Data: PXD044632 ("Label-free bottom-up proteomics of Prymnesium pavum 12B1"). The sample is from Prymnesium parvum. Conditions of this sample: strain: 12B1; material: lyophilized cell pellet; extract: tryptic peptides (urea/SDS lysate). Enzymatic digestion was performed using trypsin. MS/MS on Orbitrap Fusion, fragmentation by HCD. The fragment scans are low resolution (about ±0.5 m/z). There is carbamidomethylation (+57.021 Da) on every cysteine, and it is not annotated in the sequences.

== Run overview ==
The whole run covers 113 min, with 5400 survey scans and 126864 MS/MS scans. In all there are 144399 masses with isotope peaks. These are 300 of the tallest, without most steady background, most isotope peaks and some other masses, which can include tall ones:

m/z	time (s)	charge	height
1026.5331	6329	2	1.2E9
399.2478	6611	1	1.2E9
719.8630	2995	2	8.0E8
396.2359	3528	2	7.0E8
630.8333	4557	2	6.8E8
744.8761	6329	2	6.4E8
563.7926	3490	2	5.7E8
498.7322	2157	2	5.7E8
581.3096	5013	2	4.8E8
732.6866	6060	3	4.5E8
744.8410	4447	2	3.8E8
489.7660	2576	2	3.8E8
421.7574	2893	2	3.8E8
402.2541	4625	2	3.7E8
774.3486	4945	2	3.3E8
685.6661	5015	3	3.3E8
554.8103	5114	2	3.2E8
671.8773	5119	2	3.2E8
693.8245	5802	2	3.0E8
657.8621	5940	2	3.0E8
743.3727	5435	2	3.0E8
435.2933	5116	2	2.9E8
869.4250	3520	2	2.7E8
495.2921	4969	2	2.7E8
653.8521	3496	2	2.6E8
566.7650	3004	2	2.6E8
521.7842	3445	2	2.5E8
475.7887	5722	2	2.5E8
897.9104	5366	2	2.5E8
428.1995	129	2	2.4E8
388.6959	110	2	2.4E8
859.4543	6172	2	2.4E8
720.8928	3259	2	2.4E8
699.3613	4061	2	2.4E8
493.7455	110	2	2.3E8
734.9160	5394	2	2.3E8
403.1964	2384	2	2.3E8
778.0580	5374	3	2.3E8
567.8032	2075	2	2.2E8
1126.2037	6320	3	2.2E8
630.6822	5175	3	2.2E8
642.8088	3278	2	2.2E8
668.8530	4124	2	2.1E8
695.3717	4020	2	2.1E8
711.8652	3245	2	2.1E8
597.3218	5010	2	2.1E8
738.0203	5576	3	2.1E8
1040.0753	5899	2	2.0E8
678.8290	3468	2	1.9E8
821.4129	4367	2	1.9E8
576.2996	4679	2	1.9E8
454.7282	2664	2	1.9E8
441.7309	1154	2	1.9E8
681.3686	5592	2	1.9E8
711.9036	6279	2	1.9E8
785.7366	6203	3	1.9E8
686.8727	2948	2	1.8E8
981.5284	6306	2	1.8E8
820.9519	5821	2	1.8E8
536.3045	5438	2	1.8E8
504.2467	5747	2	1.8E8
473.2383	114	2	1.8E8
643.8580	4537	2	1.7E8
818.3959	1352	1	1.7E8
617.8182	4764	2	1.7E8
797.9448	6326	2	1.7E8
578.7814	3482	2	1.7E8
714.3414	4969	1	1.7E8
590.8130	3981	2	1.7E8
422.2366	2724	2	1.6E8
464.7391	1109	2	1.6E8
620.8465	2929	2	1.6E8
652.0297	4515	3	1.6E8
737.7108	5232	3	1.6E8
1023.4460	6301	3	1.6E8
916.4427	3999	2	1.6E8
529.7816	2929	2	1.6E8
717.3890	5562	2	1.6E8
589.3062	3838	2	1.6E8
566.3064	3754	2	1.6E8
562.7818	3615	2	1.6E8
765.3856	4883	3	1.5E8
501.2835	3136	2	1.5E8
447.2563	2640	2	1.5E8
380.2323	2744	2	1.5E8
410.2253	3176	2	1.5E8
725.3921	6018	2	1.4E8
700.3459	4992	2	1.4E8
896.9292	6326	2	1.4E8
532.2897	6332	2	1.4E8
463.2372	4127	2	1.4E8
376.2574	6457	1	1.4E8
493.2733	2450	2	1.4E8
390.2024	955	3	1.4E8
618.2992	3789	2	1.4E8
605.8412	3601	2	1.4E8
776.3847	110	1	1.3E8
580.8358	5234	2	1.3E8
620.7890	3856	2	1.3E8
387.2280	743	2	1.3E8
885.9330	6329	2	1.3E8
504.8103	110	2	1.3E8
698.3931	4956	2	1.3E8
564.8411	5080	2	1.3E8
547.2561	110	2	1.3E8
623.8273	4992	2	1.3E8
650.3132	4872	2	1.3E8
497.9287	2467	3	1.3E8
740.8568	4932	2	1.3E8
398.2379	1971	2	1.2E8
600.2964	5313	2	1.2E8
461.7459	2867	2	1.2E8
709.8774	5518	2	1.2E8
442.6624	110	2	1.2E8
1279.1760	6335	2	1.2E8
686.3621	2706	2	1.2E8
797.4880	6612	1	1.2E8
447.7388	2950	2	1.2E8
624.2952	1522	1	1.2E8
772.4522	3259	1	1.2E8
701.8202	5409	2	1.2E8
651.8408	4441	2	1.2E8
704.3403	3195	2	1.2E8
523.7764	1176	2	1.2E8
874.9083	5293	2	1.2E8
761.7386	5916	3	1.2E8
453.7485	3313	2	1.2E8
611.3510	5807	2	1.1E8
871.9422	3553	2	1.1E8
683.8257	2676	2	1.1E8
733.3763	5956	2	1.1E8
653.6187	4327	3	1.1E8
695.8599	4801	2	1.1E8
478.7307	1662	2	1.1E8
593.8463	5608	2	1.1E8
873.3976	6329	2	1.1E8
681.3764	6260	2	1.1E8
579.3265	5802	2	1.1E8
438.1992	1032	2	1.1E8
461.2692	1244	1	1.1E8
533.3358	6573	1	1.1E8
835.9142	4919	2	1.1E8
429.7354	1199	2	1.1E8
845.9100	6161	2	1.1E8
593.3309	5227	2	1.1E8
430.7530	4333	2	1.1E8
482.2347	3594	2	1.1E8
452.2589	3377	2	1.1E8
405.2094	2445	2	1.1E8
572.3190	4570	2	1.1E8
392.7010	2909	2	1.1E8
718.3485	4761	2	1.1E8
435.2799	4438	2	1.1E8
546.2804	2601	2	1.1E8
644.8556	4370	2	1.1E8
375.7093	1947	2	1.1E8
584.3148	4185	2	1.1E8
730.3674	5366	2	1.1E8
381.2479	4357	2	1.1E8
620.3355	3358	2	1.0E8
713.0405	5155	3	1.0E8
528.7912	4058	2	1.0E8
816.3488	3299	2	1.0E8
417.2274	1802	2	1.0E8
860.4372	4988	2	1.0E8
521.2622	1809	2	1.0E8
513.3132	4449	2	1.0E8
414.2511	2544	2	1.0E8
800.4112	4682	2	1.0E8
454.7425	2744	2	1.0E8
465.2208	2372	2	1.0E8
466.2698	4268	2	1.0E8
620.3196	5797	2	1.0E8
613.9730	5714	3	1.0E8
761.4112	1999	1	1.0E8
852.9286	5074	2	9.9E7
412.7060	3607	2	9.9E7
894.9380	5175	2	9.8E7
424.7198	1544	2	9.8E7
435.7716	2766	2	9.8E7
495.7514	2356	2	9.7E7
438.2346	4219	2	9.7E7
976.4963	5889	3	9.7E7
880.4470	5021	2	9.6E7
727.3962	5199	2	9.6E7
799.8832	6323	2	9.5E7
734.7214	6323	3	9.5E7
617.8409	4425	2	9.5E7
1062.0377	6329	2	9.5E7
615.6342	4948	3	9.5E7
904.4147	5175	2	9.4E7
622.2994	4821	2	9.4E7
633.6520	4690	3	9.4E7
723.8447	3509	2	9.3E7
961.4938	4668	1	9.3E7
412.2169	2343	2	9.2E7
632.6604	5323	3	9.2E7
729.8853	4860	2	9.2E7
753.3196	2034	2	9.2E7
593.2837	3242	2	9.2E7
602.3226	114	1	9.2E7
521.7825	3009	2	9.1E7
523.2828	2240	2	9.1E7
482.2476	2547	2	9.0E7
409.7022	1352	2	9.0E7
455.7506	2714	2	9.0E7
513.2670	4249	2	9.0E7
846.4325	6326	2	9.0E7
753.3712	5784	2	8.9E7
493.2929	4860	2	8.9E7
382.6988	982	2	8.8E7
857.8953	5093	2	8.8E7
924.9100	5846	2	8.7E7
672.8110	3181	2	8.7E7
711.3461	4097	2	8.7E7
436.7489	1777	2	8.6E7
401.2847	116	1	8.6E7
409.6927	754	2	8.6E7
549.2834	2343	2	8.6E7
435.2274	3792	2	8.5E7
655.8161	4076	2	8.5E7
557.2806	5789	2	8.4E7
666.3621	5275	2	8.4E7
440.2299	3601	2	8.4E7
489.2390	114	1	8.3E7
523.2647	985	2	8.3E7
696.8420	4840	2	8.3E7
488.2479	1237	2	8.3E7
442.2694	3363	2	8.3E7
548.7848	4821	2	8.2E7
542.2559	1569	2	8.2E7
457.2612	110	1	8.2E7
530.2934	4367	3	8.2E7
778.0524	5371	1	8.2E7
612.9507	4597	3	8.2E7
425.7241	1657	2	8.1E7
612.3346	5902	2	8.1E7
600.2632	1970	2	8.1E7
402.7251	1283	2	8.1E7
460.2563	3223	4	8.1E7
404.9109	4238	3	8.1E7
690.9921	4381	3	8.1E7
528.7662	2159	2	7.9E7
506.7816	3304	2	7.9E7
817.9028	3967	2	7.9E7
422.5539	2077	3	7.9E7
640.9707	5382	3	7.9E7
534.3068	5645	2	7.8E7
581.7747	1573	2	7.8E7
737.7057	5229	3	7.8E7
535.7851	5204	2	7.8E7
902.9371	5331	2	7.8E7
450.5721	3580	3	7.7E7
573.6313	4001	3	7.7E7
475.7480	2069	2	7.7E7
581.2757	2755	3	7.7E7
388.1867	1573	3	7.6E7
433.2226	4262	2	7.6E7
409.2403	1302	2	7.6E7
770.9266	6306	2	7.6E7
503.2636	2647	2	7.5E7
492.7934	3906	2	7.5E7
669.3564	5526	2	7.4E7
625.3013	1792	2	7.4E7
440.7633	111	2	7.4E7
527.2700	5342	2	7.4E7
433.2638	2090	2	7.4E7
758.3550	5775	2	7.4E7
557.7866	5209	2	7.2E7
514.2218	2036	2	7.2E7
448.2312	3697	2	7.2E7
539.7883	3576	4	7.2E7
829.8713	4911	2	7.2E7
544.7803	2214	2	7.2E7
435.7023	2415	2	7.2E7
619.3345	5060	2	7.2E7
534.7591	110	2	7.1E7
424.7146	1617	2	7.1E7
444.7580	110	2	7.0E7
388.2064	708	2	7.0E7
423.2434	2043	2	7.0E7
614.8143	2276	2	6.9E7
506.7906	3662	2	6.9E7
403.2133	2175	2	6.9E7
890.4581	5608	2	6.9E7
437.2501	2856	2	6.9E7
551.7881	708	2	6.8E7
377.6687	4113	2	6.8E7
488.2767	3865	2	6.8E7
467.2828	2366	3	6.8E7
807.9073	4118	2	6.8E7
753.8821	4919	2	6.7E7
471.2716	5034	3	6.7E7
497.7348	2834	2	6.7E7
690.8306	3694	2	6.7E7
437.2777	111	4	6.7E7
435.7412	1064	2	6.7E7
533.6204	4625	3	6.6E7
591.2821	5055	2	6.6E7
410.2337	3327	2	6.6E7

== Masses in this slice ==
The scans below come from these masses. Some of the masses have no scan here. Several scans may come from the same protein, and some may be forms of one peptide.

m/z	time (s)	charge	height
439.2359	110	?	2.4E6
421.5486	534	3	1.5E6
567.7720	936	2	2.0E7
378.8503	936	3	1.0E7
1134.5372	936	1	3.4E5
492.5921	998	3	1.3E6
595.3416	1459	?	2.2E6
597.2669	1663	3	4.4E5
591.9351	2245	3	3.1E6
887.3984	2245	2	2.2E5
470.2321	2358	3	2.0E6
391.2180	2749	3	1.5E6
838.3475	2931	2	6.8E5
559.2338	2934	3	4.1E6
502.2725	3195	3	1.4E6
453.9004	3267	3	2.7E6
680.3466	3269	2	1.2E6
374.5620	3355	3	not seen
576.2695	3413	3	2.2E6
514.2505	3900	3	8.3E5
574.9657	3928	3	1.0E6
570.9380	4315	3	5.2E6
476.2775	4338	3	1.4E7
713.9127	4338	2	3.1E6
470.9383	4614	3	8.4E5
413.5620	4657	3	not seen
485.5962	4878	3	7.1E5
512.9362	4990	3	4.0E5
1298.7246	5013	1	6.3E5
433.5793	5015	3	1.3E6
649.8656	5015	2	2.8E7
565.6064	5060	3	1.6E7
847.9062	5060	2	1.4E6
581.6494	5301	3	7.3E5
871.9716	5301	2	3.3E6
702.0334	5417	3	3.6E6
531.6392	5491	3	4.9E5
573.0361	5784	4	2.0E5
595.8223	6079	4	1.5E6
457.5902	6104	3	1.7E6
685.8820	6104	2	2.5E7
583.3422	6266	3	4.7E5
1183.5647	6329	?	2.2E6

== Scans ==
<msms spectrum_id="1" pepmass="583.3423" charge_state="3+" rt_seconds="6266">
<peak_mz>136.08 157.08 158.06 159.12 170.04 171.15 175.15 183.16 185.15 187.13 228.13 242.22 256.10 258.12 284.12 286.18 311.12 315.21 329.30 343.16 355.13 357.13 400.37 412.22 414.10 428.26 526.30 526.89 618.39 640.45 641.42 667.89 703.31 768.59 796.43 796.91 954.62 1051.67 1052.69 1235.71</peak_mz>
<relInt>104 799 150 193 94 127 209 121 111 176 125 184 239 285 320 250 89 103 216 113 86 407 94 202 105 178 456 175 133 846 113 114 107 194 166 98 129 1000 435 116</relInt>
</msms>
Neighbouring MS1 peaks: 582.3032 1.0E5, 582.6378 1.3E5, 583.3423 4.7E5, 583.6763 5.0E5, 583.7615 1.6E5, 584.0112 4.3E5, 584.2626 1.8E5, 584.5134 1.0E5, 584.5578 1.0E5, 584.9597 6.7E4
Proposed peptides: {"GVADAVALPWKPAALLR": "very high, 99%"}
Source protein: PKZILLA-1 giant polyketide synthase (PKZILLA-1, A0AB34IYJ6)
Assignments: 1051.67 y9 | 640.45 y6 | 157.08 b2 | 526.30 y9^2 | 1052.69 y9+i | 175.15 y1 | 768.59 y7 | 159.12 immonium W | 796.43 y15^2 | 618.39 y11^2 | 954.62 y8 | 228.13 b3 | 1235.71 y11 | 667.89 y12^2 | 641.42 y6+i | 343.16 b4 | 703.31 y13^2 | 414.10 b5 | 315.21 a4

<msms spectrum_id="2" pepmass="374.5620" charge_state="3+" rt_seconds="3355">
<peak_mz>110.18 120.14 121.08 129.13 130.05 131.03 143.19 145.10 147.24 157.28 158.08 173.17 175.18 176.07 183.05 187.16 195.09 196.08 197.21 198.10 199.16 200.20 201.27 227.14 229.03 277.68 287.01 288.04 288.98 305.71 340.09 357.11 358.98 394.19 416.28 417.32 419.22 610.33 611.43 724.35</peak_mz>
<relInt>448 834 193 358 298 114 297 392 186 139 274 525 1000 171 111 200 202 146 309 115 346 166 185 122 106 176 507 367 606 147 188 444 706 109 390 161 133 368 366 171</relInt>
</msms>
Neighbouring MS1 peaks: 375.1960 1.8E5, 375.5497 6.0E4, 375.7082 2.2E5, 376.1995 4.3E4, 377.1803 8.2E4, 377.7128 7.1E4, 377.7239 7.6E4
Proposed peptides: {"LLTALGHGALR": "very high, 99%"}
Source protein: PKZILLA-1 giant polyketide synthase (PKZILLA-1, A0AB34IYJ6)
Assignments: 175.18 y1 | 358.98 y3 | 110.18 immonium H | 416.28 y4 | 610.33 y6 | 199.16 a2 | 158.08 y1-NH3 | 305.71 y6^2 | 227.14 b2

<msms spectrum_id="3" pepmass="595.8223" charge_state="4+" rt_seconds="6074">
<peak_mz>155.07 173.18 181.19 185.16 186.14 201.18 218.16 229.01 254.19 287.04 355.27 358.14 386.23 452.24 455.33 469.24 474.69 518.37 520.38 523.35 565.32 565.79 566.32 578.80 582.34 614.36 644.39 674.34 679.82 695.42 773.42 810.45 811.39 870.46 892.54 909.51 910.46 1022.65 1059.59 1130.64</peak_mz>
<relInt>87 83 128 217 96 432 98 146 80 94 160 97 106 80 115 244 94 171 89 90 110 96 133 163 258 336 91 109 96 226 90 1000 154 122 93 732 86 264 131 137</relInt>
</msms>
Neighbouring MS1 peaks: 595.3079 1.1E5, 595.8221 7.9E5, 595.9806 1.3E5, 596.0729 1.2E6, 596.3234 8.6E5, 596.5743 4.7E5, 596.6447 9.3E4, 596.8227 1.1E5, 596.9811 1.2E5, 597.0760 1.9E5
Proposed peptides: {"MPPSVHPGVVTGQALVDLLNHAK": "high, 90%"}
Source protein: fructose-bisphosphate aldolase (AB1Y20_009884, A0AB34K6M5)
Assignments: 810.45 y7 | 909.51 y8 | 201.18 a2 | 1022.65 y9 | 582.34 y5 | 469.24 y4 | 695.42 y6 | 355.27 y3 | 811.39 y7+i | 229.01 b2 | 455.33 y8^2 | 565.32 y5-NH3 | 218.16 y2 | 679.82 b14^2 | 892.54 y8-NH3 | 644.39 b13^2 | 910.46 y8+i

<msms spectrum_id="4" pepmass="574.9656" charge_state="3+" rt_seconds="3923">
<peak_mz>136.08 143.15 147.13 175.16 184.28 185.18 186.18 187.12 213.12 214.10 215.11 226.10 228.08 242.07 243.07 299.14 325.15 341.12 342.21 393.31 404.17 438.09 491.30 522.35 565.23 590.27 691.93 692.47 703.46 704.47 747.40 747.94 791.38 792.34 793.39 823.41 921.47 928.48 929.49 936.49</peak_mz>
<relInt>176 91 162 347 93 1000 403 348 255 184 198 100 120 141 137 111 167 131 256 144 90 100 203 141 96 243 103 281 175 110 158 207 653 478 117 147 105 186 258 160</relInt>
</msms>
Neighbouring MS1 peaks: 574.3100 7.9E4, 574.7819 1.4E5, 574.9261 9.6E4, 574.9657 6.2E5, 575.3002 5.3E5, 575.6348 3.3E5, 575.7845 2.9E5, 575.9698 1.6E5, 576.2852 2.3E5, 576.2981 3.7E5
Proposed peptides: {"IVQNVLQHPGDEAFR": "very high, 99%"}
Source protein: PUB domain-containing protein (AB1Y20_005735, A0AB34J0M8)
Assignments: 185.18 a2 | 791.38 y7 | 175.16 y1 | 213.12 b2 | 928.48 y8 | 393.31 y3 | 522.35 y4 | 341.12 b3 | 691.93 y12^2

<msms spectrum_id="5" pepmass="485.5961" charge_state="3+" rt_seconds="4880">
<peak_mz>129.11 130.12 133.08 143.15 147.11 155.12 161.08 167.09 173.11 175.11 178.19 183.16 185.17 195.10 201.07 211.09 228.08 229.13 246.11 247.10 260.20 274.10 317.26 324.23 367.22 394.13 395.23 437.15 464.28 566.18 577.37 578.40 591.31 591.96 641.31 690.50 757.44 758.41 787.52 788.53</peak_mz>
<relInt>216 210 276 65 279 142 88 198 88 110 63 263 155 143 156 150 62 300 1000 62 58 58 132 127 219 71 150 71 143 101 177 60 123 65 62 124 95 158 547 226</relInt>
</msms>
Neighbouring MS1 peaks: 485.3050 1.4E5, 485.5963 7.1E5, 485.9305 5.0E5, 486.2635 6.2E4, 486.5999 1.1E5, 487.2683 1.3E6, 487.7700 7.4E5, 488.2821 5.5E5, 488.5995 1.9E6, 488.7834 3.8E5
Proposed peptides: {"CLAEGHPIIFGLK": "very high, 99%"}
Source protein: EF-hand domain-containing protein (AB1Y20_020046, A0AB34JW43)
Assignments: 246.11 a2 | 787.52 y7 | 147.11 y1 | 133.08 a1 | 788.53 y7+i | 129.11 y1-H2O | 577.37 y5 | 464.28 y4 | 317.26 y3 | 690.50 y6 | 591.31 y11^2 | 394.13 y7^2 | 578.40 y5+i | 274.10 b2 | 260.20 y2

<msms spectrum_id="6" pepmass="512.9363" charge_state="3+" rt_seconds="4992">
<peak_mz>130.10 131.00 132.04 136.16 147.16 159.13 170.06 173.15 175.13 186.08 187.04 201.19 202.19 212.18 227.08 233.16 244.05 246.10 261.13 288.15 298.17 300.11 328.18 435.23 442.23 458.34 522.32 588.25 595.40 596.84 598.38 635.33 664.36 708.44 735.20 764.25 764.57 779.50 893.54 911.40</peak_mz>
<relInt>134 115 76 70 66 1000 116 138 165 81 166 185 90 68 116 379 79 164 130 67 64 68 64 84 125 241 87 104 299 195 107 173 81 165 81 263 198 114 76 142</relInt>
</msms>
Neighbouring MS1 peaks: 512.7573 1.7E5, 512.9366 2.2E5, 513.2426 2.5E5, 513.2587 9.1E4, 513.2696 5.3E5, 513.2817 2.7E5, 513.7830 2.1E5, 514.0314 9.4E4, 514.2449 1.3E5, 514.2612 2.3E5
Proposed peptides: {"ASWGGANNALHGLLR": "very high, 99%"}
Source protein: HECT-type E3 ubiquitin transferase (AB1Y20_001964, A0AB34J6L7)
Assignments: 595.40 y5 | 458.34 y4 | 596.84 y12^2 | 201.19 y3^2 | 175.13 y1 | 708.44 y6 | 779.50 y7 | 893.54 y8 | 288.15 y2 | 328.18 b3-NH3 | 298.17 y5^2

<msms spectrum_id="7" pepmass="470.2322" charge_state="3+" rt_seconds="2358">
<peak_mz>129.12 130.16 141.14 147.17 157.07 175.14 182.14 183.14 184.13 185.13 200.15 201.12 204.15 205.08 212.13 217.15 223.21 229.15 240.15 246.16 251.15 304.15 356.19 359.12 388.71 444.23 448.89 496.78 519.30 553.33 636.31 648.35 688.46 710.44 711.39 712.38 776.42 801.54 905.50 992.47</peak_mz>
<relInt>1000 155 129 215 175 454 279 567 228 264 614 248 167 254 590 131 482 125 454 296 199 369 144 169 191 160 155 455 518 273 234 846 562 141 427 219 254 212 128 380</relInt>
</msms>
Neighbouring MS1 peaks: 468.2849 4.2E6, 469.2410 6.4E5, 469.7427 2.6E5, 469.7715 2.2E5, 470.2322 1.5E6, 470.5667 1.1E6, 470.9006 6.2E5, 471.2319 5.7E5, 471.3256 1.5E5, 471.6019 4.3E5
Proposed peptides: {"M[Oxidation]GVLSEKECIAR": "very high, 99%"}
Source protein: GS catalytic domain-containing protein (AB1Y20_014018, A0AB34II45)
Assignments: 648.35 y5 | 519.30 y4 | 496.78 y8^2 | 175.14 y1 | 992.47 y8 | 304.15 b3 | 246.16 y2 | 553.33 y9^2 | 205.08 b2 | 776.42 y6 | 388.71 y6^2 | 157.07 y1-H2O | 359.12 y3 | 444.23 y7-H2O^2 | 905.50 y7 | 229.15 y2-NH3

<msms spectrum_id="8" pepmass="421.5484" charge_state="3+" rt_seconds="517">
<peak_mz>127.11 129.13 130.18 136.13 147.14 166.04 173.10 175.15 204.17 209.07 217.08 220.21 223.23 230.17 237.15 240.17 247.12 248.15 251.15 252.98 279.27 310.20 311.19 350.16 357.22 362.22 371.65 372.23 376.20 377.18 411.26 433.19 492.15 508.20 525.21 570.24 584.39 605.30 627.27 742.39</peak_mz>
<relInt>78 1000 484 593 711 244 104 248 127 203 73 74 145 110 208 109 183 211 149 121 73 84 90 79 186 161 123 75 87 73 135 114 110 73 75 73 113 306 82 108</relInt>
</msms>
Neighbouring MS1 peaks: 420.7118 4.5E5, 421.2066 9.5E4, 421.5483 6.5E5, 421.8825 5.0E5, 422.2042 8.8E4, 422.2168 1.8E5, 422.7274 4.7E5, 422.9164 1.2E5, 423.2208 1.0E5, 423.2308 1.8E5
Proposed peptides: {"KIHAADSEYTK": "very high, 99%"}
Source protein: GS catalytic domain-containing protein (AB1Y20_014018, A0AB34II45)
Assignments: 129.13 y1-H2O | 147.14 y1 | 136.13 immonium Y | 248.15 y2 | 362.22 b7^2 or b3-NH3 | 411.26 y3 | 371.65 y6^2 | 433.19 b4-NH3 | 230.17 y2-H2O | 742.39 y6 | 627.27 y5 | 508.20 b9^2

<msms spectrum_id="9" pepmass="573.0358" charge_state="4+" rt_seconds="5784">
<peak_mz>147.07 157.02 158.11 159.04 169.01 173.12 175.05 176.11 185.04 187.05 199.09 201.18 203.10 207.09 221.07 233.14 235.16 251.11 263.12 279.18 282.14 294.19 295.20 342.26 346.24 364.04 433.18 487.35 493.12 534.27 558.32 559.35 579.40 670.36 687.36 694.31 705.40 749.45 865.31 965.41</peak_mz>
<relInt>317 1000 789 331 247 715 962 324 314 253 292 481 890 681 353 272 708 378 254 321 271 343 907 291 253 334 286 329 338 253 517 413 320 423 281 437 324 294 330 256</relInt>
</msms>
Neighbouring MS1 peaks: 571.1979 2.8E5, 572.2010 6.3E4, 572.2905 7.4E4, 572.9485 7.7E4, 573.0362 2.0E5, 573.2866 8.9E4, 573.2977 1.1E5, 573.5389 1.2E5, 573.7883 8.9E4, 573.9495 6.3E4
Proposed peptides: {"SDFTTVGELHSIEDAEAALRK": "high, 90%"}
Source protein: Calmodulin (AB1Y20_018099, A0AB34JND5)
Assignments: 175.05 a2 | 203.10 b2 | 558.32 y5 or y10^2 | 670.36 y12^2 | 487.35 y4 | 147.07 y1 | 433.18 b4-H2O | 687.36 y6 | 534.27 b5-H2O

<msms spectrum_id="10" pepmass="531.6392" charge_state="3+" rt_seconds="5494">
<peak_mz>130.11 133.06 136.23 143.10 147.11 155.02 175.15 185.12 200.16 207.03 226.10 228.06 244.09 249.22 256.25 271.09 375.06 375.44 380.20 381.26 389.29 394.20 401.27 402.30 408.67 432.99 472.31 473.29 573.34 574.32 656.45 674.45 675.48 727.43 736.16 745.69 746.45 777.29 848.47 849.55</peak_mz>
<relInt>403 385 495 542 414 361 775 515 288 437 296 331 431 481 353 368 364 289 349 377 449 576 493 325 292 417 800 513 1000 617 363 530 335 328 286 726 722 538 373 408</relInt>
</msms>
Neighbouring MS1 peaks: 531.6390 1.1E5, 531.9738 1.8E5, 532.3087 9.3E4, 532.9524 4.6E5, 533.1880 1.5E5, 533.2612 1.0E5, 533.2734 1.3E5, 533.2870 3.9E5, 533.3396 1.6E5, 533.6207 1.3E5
Proposed peptides: {"LGLHDQLAATTALLR": "very high, 99%"}
Source protein: Uncharacterized protein (AB1Y20_010412, A0AB34IP73)
Assignments: 573.34 y5 | 472.31 y4 | 175.15 y1 | 143.10 a2 | 674.45 y6 | 401.27 y3 | 389.29 b7^2 | 848.47 b8 | 256.25 a3 | 408.67 y8^2

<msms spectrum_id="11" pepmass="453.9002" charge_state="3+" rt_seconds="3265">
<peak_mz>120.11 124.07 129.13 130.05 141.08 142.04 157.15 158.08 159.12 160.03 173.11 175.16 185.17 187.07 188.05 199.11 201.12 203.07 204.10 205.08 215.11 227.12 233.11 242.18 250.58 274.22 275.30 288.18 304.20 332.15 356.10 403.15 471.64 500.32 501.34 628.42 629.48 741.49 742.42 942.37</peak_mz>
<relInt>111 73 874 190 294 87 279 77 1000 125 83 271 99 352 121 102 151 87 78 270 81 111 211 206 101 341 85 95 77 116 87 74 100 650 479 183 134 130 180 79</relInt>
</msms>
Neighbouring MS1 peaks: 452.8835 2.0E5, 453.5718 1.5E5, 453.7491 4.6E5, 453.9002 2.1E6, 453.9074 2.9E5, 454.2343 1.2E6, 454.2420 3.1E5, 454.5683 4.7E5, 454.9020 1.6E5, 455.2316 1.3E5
Proposed peptides: {"DATMAELKPEVR": "very high, 99%"}
Source protein: FKBP3 basic tilted helix bundle domain-containing protein (AB1Y20_006610, A0AB34J193)
Assignments: 159.12 a2 | 500.32 y4 | 187.07 b2 | 274.22 y2 | 157.15 y1-H2O | 175.16 y1 | 628.42 y5 | 741.49 y6 | 250.58 y4^2 | 471.64 y8^2 | 288.18 b3 | 403.15 y3

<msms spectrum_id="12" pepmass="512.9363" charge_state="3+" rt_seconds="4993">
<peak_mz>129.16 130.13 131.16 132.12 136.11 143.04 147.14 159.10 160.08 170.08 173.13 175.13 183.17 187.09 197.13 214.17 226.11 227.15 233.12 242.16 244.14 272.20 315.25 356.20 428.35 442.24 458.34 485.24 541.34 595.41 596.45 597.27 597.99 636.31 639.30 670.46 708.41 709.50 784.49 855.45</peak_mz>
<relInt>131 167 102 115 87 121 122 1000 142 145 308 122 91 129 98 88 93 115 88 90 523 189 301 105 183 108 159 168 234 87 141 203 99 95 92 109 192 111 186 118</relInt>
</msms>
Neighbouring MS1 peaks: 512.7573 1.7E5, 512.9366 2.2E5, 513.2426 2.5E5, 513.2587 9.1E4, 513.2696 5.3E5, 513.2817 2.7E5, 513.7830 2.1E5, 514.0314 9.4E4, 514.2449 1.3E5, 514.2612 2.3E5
The same precursor as scan 6 and at about the same time. Recurring here: that scan's y1, y4, y5, y6 and y12^2.
Proposed peptides: {"ASWGGANNALHGLLR": "high, 90%"}
Source protein: HECT-type E3 ubiquitin transferase (AB1Y20_001964, A0AB34J6L7)
Assignments: 173.13 b3^2 | 597.27 y12^2 | 708.41 y6 | 458.34 y4 | 175.13 y1 | 709.50 y6+i | 595.41 y5

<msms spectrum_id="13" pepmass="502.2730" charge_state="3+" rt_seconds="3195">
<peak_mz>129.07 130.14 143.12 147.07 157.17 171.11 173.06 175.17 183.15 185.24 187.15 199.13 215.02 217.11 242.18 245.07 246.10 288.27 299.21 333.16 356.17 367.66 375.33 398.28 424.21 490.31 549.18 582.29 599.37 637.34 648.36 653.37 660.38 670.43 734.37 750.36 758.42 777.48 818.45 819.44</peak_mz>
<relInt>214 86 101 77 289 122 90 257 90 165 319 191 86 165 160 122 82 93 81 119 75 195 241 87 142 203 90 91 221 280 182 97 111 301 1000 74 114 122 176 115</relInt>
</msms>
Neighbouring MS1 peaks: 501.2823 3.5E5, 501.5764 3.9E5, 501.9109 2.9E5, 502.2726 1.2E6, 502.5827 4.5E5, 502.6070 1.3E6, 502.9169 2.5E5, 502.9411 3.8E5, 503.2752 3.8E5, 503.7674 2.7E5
Proposed peptides: {"KAVVSNATPFDTVR": "very high, 99%"}
Source protein: Prolycopene isomerase (crtISO, A0A2D2AH26)
Assignments: 734.37 y6 | 670.43 b7 | 157.17 y1-H2O | 637.34 y5 | 175.17 y1 | 375.33 y3 | 599.37 b6 | 490.31 y4 | 818.45 y7-NH3 | 819.44 y7-NH3+i | 653.37 y12^2 or b7-NH3 | 183.15 b2-NH3 | 398.28 b4 | 299.21 b3

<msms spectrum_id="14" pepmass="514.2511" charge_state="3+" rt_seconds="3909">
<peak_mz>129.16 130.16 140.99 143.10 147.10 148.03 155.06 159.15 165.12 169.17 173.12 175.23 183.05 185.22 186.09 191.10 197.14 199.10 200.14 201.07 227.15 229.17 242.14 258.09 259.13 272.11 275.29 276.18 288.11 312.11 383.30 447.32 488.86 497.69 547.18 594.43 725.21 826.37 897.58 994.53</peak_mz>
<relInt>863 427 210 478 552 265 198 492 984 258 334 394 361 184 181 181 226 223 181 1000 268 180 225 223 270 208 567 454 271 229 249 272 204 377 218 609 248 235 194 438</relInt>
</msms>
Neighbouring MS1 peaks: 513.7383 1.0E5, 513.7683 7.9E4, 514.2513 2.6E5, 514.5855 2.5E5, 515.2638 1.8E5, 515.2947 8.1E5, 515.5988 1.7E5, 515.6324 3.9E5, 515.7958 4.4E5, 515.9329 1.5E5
Proposed peptides: {"FQAEAPATMFGDKK": "very high, 99%"}
Source protein: Attractin/MKLN-like beta-propeller domain-containing protein (AB1Y20_010419, A0AB34IQQ6)
Assignments: 129.16 y1-H2O | 594.43 y5 | 275.29 y2 | 147.10 y1 | 994.53 y9 | 497.69 y9^2 | 447.32 y4 | 259.13 b2-NH3 | 826.37 y7 | 547.18 b5 | 488.86 y9-H2O^2 | 897.58 y8

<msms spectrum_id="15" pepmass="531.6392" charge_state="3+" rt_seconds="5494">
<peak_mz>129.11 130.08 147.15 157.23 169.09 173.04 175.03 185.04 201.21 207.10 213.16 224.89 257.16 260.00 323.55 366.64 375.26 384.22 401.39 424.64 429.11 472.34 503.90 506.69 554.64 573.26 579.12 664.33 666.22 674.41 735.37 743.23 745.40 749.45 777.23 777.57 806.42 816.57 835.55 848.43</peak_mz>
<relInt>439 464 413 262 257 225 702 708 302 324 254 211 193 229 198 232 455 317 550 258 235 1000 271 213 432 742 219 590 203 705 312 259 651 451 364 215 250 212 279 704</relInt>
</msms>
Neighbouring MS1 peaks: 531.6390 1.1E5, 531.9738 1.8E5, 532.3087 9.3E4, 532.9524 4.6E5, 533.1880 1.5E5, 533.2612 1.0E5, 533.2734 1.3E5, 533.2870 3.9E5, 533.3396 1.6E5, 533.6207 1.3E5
Same precursor as scan 10 and at about the same time. Shared peaks include that scan's b8, y1, y3, y4, y5 and y6.
Proposed peptides: {"LGLHDQLAATTALLR": "very high, 99%"}
Source protein: Uncharacterized protein (AB1Y20_010412, A0AB34IP73)
Assignments: 472.34 y4 | 573.26 y5 | 674.41 y6 | 848.43 b8 | 175.03 y1 | 745.40 y7 | 664.33 b6 | 401.39 y3 | 201.21 y3^2 | 424.64 b8^2 | 816.57 y8

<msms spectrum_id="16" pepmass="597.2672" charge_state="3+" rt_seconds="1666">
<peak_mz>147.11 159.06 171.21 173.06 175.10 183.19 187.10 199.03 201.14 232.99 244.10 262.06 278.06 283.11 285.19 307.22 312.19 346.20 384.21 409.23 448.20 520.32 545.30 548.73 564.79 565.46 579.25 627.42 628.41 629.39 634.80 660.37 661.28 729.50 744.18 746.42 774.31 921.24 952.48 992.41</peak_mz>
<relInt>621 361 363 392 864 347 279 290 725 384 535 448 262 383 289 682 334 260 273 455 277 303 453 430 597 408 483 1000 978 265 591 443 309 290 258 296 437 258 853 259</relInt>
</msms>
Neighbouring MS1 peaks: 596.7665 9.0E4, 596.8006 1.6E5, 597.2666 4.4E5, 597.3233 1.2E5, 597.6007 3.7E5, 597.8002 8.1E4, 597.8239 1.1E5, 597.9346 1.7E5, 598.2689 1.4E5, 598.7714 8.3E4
Proposed peptides: {"CTM[Oxidation]IATGQHNDAVAER": "very high, 99%"}
Source protein: Uncharacterized protein (AB1Y20_020727, A0AB34JUF9)
Assignments: 175.10 y1 | 634.80 y12^2 | 244.10 b2-H2O | 409.23 b3 | 545.30 y5 | 262.06 b2 | 660.37 y6 | 774.31 y7 | 548.73 y10^2 | 520.32 y9^2 | 744.18 b14^2

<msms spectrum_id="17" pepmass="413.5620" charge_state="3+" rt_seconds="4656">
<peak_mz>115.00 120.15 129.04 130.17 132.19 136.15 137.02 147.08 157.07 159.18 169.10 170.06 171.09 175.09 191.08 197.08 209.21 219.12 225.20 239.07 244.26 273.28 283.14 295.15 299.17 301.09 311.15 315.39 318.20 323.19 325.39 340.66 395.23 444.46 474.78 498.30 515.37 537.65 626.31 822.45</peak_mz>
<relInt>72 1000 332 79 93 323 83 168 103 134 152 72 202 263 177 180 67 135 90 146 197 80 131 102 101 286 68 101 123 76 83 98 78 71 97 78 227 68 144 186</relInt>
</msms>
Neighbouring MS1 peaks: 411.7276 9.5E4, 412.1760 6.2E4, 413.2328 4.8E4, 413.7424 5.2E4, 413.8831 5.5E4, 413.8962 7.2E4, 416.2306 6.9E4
Proposed peptides: {"FAVVPVQWHR": "very high, 99%"}
Source protein: PKZILLA-1 giant polyketide synthase (PKZILLA-1, A0AB34IYJ6)
Assignments: 120.15 immonium F | 175.09 y1 | 822.45 y6 | 191.08 a2 | 626.31 y4 | 219.12 b2 | 159.18 immonium W | 318.20 b3 | 157.07 y1-H2O or y2^2 | 295.15 y2-NH3 | 498.30 y3 | 209.21 b4^2

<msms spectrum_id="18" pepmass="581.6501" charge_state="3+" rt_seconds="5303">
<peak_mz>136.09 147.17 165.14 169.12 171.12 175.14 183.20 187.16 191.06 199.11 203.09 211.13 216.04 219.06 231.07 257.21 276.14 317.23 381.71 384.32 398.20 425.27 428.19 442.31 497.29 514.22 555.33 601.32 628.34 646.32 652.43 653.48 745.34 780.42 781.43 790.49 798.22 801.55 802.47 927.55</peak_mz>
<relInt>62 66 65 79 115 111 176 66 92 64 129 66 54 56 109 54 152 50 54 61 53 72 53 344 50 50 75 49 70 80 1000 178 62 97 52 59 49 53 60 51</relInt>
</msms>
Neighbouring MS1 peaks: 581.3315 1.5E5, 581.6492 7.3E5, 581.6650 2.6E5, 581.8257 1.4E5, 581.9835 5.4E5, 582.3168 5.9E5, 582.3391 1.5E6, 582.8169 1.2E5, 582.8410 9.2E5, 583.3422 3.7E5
Proposed peptides: {"TESQTVVAFQPLPAVR": "very high, 99%"}
Source protein: HNH nuclease domain-containing protein (AB1Y20_022739, A0AB34JIR8)
Assignments: 652.43 y6 | 442.31 y4 | 653.48 y6+i | 203.09 a2 | 175.14 y1 | 231.07 b2 | 780.42 y7 | 646.32 b6 | 555.33 y5 | 425.27 y4-NH3 | 628.34 b6-H2O | 745.34 b7 | 257.21 y2-NH3 | 428.19 b4-H2O | 781.43 y7+i | 927.55 y8

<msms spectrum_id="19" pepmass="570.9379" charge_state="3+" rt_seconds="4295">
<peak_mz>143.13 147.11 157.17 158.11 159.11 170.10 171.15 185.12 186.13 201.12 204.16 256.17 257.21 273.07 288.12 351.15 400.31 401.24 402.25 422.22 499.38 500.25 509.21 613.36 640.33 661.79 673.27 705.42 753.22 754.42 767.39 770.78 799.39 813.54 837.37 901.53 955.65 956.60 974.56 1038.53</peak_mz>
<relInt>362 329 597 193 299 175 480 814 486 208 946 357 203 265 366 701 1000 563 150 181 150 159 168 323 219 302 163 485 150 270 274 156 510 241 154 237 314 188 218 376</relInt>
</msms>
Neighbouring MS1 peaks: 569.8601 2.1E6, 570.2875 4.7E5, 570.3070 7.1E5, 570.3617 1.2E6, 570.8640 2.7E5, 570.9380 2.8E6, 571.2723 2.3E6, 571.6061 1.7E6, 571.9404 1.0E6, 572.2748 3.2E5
Proposed peptides: {"LGMSGQVHNAM[Oxidation]FAFGK": "very high, 99%"}
Source protein: GS catalytic domain-containing protein (AB1Y20_014018, A0AB34II45)
Assignments: 204.16 y2 | 351.15 y3 | 799.39 y15^2 | 705.42 y13^2 | 171.15 b2 | 1038.53 y9 | 143.13 a2 | 147.11 y1 | 661.79 y12^2 | 754.42 b14^2 | 901.53 y8 | 422.22 y4 | 673.27 b7 | 770.78 y14^2

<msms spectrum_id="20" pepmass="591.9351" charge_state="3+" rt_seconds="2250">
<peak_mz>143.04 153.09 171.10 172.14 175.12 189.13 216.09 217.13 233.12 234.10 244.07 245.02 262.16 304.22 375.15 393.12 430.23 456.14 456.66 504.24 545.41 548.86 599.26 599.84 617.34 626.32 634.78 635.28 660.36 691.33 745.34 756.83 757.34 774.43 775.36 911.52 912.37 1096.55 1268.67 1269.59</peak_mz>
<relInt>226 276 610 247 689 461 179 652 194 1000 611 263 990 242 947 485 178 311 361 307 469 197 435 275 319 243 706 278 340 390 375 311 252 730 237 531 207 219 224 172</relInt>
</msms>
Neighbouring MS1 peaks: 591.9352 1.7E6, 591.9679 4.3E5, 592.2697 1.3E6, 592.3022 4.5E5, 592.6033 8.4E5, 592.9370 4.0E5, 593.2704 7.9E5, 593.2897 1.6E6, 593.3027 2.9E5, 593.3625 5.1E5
Against scan 16, the neutral mass is about 16.00 Da lighter. Shared peaks include scan 16's b2, y1, y5, y6, y7 and y12^2. Moved by the same mass: that scan's b3 to 393.12.
Proposed peptides: {"CTMIATGQHNDAVAER": "very high, 99%"}
Source protein: Uncharacterized protein (AB1Y20_020727, A0AB34JUF9)
Assignments: 234.10 a2 | 262.16 b2 | 375.15 y3 | 774.43 y7 | 634.78 y12^2 | 175.12 y1 | 244.07 b2-H2O | 911.52 y8 | 393.12 b3 | 545.41 y5 | 599.26 y11^2 | 691.33 y13^2 or b13-H2O^2 | 456.66 y8^2 | 660.36 y6 | 756.83 y14^2 | 304.22 y2 | 775.36 y7+i | 1268.67 y12 | 1096.55 y10 | 912.37 y8+i | 548.86 y10^2 or b10-H2O^2 | 1269.59 y12+i

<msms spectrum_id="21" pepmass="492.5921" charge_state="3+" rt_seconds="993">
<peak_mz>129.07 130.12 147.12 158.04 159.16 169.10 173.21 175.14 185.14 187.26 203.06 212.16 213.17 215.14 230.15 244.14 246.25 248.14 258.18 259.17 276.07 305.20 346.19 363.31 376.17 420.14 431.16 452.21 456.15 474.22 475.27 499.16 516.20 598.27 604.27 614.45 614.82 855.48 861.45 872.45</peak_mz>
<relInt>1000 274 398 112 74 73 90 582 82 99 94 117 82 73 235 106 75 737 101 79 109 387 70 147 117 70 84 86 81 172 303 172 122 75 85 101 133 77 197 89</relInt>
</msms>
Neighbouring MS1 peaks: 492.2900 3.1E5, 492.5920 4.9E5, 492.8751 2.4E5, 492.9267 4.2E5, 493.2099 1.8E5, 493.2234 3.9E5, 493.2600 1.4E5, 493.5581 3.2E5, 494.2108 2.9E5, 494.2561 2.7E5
Proposed peptides: {"KTGDNVEQIKDTK": "very high, 99%"}
Source protein: Prolycopene isomerase (crtISO, A0A2D2AH26)
Assignments: 129.07 y1-H2O | 248.14 y2 | 147.12 y1 | 230.15 b2 | 861.45 y7 | 474.22 y4-NH3 | 499.16 b5-NH3 | 363.31 y3 | 614.82 b11^2 or y11-H2O^2 | 516.20 b5 | 212.16 b2-H2O | 872.45 b8 | 604.27 y5 | 431.16 y7^2 | 855.48 b8-NH3 | 598.27 b6-NH3 | 246.25 y4^2 | 346.19 y3-NH3

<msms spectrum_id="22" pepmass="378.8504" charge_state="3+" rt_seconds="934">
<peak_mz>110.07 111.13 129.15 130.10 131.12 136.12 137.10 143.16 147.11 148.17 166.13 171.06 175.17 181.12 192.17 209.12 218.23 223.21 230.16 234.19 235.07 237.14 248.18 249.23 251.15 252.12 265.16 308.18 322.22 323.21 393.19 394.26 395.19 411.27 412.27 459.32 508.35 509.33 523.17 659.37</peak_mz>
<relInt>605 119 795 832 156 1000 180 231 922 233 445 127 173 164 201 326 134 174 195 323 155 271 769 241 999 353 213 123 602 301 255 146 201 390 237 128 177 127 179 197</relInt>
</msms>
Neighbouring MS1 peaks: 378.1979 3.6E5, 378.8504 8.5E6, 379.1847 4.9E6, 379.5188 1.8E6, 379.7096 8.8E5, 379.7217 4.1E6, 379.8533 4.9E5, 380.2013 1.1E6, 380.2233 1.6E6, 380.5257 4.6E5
Relative to scan 8, the neutral mass is about 128.09 Da lighter. The peaks in common include scan 8's y1, y2 and y3.
Proposed peptides: {"IHAADSEYTK": "very high, 99%"}
Source protein: GS catalytic domain-containing protein (AB1Y20_014018, A0AB34II45)
Assignments: 136.12 immonium Y | 251.15 b2 | 147.11 y1 | 129.15 y1-H2O | 248.18 y2 | 110.07 immonium H | 322.22 b3 | 411.27 y3 | 393.19 b4 | 230.16 y2-H2O | 508.35 b5 | 223.21 a2

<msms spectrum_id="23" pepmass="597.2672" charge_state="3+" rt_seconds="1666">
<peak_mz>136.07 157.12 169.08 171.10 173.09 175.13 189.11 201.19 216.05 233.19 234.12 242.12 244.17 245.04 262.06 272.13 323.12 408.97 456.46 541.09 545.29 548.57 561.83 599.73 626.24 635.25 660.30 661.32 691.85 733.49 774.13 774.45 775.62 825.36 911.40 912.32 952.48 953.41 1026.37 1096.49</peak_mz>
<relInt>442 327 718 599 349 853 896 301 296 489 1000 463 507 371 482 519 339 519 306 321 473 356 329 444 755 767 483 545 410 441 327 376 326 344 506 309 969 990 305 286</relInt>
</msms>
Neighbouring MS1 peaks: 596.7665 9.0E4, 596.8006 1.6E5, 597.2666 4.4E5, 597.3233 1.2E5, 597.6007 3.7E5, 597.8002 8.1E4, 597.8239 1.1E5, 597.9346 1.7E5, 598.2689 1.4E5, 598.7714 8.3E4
The same precursor as scan 16 and at about the same time. The peaks in common include scan 16's b2, y1, y5, y6, y7, y10^2 and y12^2.
Proposed peptides: {"CTM[Oxidation]IATGQHNDAVAER": "very high, 99%"}
Source protein: Uncharacterized protein (AB1Y20_020727, A0AB34JUF9)
Assignments: 234.12 a2 | 175.13 y1 | 635.25 y12^2 | 911.40 y8 | 660.30 y6 | 262.06 b2 | 545.29 y5 | 599.73 y11^2 | 774.45 y7 | 548.57 y10^2 | 157.12 y1-H2O | 912.32 y8+i | 456.46 y8^2 | 1096.49 y10

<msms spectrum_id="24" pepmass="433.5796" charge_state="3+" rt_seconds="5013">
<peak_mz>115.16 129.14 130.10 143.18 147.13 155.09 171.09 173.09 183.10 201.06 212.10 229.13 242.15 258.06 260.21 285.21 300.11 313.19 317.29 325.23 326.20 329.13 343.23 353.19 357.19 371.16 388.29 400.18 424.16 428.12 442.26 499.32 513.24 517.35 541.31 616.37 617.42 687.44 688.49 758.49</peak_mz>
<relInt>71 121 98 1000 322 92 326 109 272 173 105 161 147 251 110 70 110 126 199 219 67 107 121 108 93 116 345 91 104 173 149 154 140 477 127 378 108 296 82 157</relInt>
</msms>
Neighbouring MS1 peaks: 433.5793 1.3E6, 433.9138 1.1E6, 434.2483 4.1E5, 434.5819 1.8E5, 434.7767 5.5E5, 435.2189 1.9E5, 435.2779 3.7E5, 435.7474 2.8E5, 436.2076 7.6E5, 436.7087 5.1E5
Proposed peptides: {"AVEAGLAAVEAGIK": "very high, 99%"}
Source protein: GS catalytic domain-containing protein (AB1Y20_014018, A0AB34II45)
Assignments: 143.18 a2 | 517.35 y5 | 616.37 y6 | 388.29 y4 | 171.09 b2 | 147.13 y1 | 687.44 y7 | 317.29 y3 | 758.49 y8 | 499.32 y5-H2O | 242.15 y2-H2O | 541.31 b6 | 343.23 a4 | 129.14 y1-H2O | 371.16 b4 | 260.21 y2 | 617.42 y6+i | 353.19 b4-H2O | 688.49 y7+i

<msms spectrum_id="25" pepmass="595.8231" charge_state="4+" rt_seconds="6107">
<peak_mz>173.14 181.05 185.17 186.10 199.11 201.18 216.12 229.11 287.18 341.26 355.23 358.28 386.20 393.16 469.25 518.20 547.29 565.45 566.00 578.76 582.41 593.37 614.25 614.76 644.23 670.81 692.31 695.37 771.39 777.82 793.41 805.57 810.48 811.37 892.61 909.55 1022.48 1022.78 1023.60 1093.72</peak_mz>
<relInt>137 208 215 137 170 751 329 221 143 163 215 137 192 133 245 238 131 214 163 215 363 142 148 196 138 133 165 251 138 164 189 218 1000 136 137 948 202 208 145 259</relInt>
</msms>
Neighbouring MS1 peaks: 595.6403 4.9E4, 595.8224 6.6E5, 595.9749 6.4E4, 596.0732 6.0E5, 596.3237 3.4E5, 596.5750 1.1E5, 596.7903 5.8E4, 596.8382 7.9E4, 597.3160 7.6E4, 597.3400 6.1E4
The same precursor as scan 3. The peaks in common include that scan's b13^2, y3, y4, y5, y6, y7, y8 and y9.
Proposed peptides: {"MPPSVHPGVVTGQALVDLLNHAK": "high, 90%"}
Source protein: fructose-bisphosphate aldolase (AB1Y20_009884, A0AB34K6M5)
Assignments: 810.48 y7 | 909.55 y8 | 201.18 a2 | 582.41 y5 | 1093.72 y10 | 695.37 y6 | 469.25 y4 | 229.11 b2 | 355.23 y3 | 1022.48 y9 | 793.41 y7-NH3 | 644.23 b13^2 | 892.61 y8-NH3 | 811.37 y7+i

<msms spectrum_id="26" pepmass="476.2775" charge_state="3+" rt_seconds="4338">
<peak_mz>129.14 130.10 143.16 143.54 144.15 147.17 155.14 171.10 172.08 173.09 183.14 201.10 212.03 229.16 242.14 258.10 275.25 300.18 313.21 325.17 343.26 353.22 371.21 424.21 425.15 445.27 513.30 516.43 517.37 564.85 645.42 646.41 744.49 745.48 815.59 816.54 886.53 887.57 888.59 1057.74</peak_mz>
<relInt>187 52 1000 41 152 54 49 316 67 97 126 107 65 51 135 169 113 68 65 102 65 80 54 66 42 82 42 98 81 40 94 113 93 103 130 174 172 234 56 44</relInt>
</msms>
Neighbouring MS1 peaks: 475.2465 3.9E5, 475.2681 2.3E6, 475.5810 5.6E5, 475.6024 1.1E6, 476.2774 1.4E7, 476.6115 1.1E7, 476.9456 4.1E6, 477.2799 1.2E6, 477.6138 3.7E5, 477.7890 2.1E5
Compared with scan 24, the neutral mass is about 128.09 Da heavier. Recurring here: that scan's b2, b4 and y1. Shifted by that mass: that scan's y3 to 445.27 (y4 here), y4 to 516.43 (y5 here), y5 to 645.42 (y6 here), y6 to 744.49 (y7 here), y7 to 815.59 (y8 here).
Proposed peptides: {"AVEAGLAAVEAGIKK": "very high, 99%"}
Source protein: GS catalytic domain-containing protein (AB1Y20_014018, A0AB34II45)
Assignments: 143.16 a2 | 171.10 b2 | 129.14 y1-H2O | 886.53 y9 | 815.59 y8 | 275.25 y2 | 516.43 y5 | 645.42 y6 | 744.49 y7 | 445.27 y4 | 300.18 b3 | 343.26 a4 | 371.21 b4 | 147.17 y1 | 513.30 a6

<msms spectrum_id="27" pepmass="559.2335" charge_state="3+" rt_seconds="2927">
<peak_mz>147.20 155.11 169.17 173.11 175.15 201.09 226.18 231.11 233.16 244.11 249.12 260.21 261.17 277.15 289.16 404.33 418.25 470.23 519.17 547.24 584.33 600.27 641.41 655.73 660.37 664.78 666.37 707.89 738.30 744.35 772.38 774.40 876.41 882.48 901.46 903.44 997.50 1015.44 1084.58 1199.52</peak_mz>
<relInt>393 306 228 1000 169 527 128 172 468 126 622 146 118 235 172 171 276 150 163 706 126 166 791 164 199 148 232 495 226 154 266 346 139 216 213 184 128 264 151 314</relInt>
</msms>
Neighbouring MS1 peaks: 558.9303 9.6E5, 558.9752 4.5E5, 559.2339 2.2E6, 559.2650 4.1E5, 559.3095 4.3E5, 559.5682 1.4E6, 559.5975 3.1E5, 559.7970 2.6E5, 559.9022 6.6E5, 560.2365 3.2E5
Proposed peptides: {"AEFEDSDSEFDKEK": "very high, 99%"}
Source protein: Uncharacterized protein (AB1Y20_020727, A0AB34JUF9)
Assignments: 173.11 a2 | 201.09 b2 | 147.20 y1 | 1199.52 y10 | 666.37 y5 | 738.30 y12^2 | 882.48 y7 | 404.33 y3 | 600.27 y10^2 | 1084.58 y9 | 664.78 y11^2 | 260.21 y4^2 | 997.50 y8

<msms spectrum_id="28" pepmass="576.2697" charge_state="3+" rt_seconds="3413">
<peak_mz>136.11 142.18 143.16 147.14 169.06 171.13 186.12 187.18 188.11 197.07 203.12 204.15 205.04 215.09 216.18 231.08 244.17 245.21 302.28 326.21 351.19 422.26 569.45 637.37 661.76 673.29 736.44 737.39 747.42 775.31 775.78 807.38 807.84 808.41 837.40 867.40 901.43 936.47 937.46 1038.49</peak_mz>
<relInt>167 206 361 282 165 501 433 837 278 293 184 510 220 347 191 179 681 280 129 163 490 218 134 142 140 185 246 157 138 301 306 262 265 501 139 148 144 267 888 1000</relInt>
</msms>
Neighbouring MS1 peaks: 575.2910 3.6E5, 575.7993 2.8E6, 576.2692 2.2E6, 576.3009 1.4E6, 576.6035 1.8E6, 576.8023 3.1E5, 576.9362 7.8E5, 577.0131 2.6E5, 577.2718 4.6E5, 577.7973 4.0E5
Compared with scan 19, the neutral mass is about 16.00 Da heavier. Shared peaks include that scan's b2, y1, y2, y3, y4, y8, y9 and y12^2. Moved by the same mass, divided by the ion's charge: scan 19's y15^2 to 807.84.
Proposed peptides: {"LGM[Oxidation]SGQVHNAM[Oxidation]FAFGK": "very high, 99%"}
Source protein: GS catalytic domain-containing protein (AB1Y20_014018, A0AB34II45)
Assignments: 1038.49 y9 | 204.15 y2 | 171.13 b2 | 808.41 b8-H2O | 351.19 y3 | 186.12 y2-H2O | 143.16 a2 | 147.14 y1 | 807.84 y15^2 | 422.26 y4 | 901.43 y8 | 661.76 y12^2 | 569.45 y10^2 or y5

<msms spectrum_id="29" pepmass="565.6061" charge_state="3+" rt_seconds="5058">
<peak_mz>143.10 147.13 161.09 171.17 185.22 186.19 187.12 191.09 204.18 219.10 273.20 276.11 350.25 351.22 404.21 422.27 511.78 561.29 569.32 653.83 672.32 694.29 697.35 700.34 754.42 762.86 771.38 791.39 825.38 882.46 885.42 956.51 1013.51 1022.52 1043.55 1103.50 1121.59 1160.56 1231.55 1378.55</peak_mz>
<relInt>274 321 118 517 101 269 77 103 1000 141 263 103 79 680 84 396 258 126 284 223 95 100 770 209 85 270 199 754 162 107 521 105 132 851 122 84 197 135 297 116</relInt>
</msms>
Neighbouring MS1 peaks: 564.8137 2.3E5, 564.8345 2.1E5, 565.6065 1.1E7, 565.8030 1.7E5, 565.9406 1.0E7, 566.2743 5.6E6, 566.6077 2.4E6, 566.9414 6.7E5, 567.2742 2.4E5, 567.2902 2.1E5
Relative to scan 19, the neutral mass is about 16.00 Da lighter. The peaks in common include that scan's b2, y1, y2, y3 and y4. Shifted by that mass, divided by the ion's charge: scan 19's y8 to 885.42, y9 to 1022.52, y12^2 to 653.83, y13^2 to 697.35, y14^2 to 762.86.
Proposed peptides: {"LGMSGQVHNAMFAFGK": "very high, 99%"}
Source protein: GS catalytic domain-containing protein (AB1Y20_014018, A0AB34II45)
Assignments: 204.18 y2 | 1022.52 y9 | 697.35 y13^2 | 791.39 y15^2 | 351.22 y3 | 885.42 y8 | 171.17 b2 | 422.27 y4 | 147.13 y1 | 569.32 y5 | 143.10 a2 | 762.86 y14^2 | 186.19 y2-H2O | 511.78 y9^2 | 653.83 y12^2 | 700.34 y6 | 771.38 y7 | 1121.59 y10 | 561.29 y10^2 | 404.21 y4-H2O

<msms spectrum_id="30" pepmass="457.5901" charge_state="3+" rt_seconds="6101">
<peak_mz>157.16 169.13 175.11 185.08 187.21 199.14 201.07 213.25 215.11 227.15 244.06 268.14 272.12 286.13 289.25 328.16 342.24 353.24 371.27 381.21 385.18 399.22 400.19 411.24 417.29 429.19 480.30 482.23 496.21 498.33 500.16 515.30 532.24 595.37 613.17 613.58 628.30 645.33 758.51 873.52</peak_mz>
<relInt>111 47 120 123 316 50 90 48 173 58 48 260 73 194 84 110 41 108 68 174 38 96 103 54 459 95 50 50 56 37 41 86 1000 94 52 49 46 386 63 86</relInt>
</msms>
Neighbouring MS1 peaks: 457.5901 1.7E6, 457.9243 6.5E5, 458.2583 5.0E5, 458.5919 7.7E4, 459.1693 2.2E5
Proposed peptides: {"LATIVDIIDQNR": "very high, 99%"}
Source protein: Ribosomal protein L14e domain-containing protein (AB1Y20_003749, A0AB34J7U6)
Assignments: 532.24 y4 | 417.29 y3 | 645.33 y5 | 268.14 b3-H2O | 286.13 b3 | 381.21 b4-H2O | 185.08 b2 | 175.11 y1 | 157.16 a2 | 400.19 y3-NH3 | 399.22 b4 | 595.37 b6-H2O | 873.52 y7 | 515.30 y4-NH3 | 289.25 y2 | 272.12 y2-NH3 | 758.51 y6 | 411.24 b8-H2O^2 | 480.30 b5-H2O | 628.30 y5-NH3 | 498.33 b5

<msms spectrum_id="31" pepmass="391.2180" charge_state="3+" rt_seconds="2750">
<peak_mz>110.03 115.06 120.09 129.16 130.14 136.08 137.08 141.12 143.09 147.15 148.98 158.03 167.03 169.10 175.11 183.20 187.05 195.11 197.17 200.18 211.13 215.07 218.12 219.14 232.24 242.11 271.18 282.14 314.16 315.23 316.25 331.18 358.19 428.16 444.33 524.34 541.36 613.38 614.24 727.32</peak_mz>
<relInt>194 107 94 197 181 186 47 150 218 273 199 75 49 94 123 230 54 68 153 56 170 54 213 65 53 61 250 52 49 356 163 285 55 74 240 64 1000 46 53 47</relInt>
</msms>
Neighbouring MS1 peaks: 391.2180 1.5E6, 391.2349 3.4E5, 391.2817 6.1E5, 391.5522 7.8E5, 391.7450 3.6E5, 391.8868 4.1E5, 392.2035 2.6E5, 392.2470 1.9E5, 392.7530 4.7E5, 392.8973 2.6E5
Proposed peptides: {"YGHSVSLIPAK": "very high, 99%"}
Source protein: Attractin/MKLN-like beta-propeller domain-containing protein (AB1Y20_010419, A0AB34IQQ6)
Assignments: 541.36 y5 | 315.23 y3 | 147.15 y1 | 271.18 y5^2 | 218.12 y2 | 129.16 y1-H2O | 110.03 immonium H | 136.08 immonium Y | 158.03 y3^2 | 524.34 y5-NH3 | 200.18 y2-H2O | 358.19 b3

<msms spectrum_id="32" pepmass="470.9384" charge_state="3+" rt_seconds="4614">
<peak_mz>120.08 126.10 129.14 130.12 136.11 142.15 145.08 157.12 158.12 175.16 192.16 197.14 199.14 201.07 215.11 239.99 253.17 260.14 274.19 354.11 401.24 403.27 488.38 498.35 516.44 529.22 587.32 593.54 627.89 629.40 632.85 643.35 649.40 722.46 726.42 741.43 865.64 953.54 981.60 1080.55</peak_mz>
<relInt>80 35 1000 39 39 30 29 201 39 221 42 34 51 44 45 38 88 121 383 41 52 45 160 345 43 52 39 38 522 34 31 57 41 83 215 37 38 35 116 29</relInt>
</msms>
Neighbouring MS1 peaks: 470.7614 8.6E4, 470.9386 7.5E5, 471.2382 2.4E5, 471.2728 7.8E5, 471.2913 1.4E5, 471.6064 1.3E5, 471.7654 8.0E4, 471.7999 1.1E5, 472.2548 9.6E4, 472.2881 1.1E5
Proposed peptides: {"GVSGDLRPLIEVR": "very high, 99%"}
Source protein: Pyruvate, water dikinase (AB1Y20_008811, A0AB34IRL0)
Assignments: 129.14 a2 | 627.89 y11^2 | 274.19 y2 | 498.35 y8^2 | 175.16 y1 | 726.42 y6 | 157.12 b2 | 529.22 b6 | 403.27 y3 | 516.44 y4 | 629.40 y5

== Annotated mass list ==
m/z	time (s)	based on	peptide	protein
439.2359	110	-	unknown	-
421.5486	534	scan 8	KIHAADSEYTK	GS catalytic domain-containing protein (A0AB34II45)
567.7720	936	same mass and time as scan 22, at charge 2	IHAADSEYTK	GS catalytic domain-containing protein (A0AB34II45)
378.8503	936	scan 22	IHAADSEYTK	GS catalytic domain-containing protein (A0AB34II45)
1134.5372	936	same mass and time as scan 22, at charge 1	IHAADSEYTK	GS catalytic domain-containing protein (A0AB34II45)
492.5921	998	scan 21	KTGDNVEQIKDTK	crtISO
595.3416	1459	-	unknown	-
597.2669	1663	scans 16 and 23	CTM[Oxidation]IATGQHNDAVAER	Uncharacterized protein (A0AB34JUF9)
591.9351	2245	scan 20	CTMIATGQHNDAVAER	Uncharacterized protein (A0AB34JUF9)
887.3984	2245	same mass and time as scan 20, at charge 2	CTMIATGQHNDAVAER	Uncharacterized protein (A0AB34JUF9)
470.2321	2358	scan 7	M[Oxidation]GVLSEKECIAR	GS catalytic domain-containing protein (A0AB34II45)
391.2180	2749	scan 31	YGHSVSLIPAK	Attractin/MKLN-like beta-propeller domain-containing protein (A0AB34IQQ6)
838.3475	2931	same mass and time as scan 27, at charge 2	AEFEDSDSEFDKEK	Uncharacterized protein (A0AB34JUF9)
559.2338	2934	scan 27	AEFEDSDSEFDKEK	Uncharacterized protein (A0AB34JUF9)
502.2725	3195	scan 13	KAVVSNATPFDTVR	crtISO
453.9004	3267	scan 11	DATMAELKPEVR	FKBP3 basic tilted helix bundle domain-containing protein (A0AB34J193)
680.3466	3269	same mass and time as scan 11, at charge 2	DATMAELKPEVR	FKBP3 basic tilted helix bundle domain-containing protein (A0AB34J193)
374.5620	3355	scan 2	LLTALGHGALR	PKZILLA-1
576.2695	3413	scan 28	LGM[Oxidation]SGQVHNAM[Oxidation]FAFGK	GS catalytic domain-containing protein (A0AB34II45)
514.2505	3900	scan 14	FQAEAPATMFGDKK	Attractin/MKLN-like beta-propeller domain-containing protein (A0AB34IQQ6)
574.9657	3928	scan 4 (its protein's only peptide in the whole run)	IVQNVLQHPGDEAFR	PUB domain-containing protein (A0AB34J0M8) (rests on one peptide)
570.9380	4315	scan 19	LGMSGQVHNAM[Oxidation]FAFGK	GS catalytic domain-containing protein (A0AB34II45)
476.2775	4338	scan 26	AVEAGLAAVEAGIKK	GS catalytic domain-containing protein (A0AB34II45)
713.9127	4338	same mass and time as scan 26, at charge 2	AVEAGLAAVEAGIKK	GS catalytic domain-containing protein (A0AB34II45)
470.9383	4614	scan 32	GVSGDLRPLIEVR	Pyruvate, water dikinase (A0AB34IRL0)
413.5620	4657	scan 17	FAVVPVQWHR	PKZILLA-1
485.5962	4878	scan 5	CLAEGHPIIFGLK	EF-hand domain-containing protein (A0AB34JW43)
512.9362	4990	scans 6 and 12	ASWGGANNALHGLLR	HECT-type E3 ubiquitin transferase (A0AB34J6L7)
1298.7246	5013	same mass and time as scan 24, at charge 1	AVEAGLAAVEAGIK	GS catalytic domain-containing protein (A0AB34II45)
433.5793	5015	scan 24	AVEAGLAAVEAGIK	GS catalytic domain-containing protein (A0AB34II45)
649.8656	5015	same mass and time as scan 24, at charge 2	AVEAGLAAVEAGIK	GS catalytic domain-containing protein (A0AB34II45)
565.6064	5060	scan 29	LGMSGQVHNAMFAFGK	GS catalytic domain-containing protein (A0AB34II45)
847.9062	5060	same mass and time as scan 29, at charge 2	LGMSGQVHNAMFAFGK	GS catalytic domain-containing protein (A0AB34II45)
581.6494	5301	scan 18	TESQTVVAFQPLPAVR	HNH nuclease domain-containing protein (A0AB34JIR8)
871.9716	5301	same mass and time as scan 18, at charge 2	TESQTVVAFQPLPAVR	HNH nuclease domain-containing protein (A0AB34JIR8)
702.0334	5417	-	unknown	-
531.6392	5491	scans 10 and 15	LGLHDQLAATTALLR	Uncharacterized protein (A0AB34IP73)
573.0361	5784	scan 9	SDFTTVGELHSIEDAEAALRK	Calmodulin (A0AB34JND5)
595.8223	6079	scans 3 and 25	MPPSVHPGVVTGQALVDLLNHAK	fructose-bisphosphate aldolase (A0AB34K6M5)
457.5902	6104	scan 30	LATIVDIIDQNR	Ribosomal protein L14e domain-containing protein (A0AB34J7U6)
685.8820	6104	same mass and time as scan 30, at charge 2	LATIVDIIDQNR	Ribosomal protein L14e domain-containing protein (A0AB34J7U6)
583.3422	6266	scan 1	GVADAVALPWKPAALLR	PKZILLA-1
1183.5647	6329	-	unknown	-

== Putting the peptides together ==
- Scans 1, 2 and 17: 3 peptides of PKZILLA-1 giant polyketide synthase (PKZILLA-1, A0AB34IYJ6). These scans cover residues 14115-14124, 29183-29199 and 30951-30961 of its 45212 residues.
- Scans 7, 8, 19, 22, 24, 26, 28 and 29: 6 peptides of GS catalytic domain-containing protein (AB1Y20_014018, A0AB34II45). These scans cover residues 102-117, 579-590 and 630-654 of its 707 residues.
- Scans 13 and 21: 2 peptides of Prolycopene isomerase (crtISO, A0A2D2AH26). These scans cover residues 47-59 and 389-402 of its 675 residues.
- Scans 14 and 31: 2 peptides of Attractin/MKLN-like beta-propeller domain-containing protein (AB1Y20_010419, A0AB34IQQ6). These scans cover residues 114-127 and 223-233 of its 616 residues.
- Scans 16, 20, 23 and 27: 2 peptides of Uncharacterized protein (AB1Y20_020727, A0AB34JUF9). These scans cover residues 354-369 and 375-388 of its 592 residues.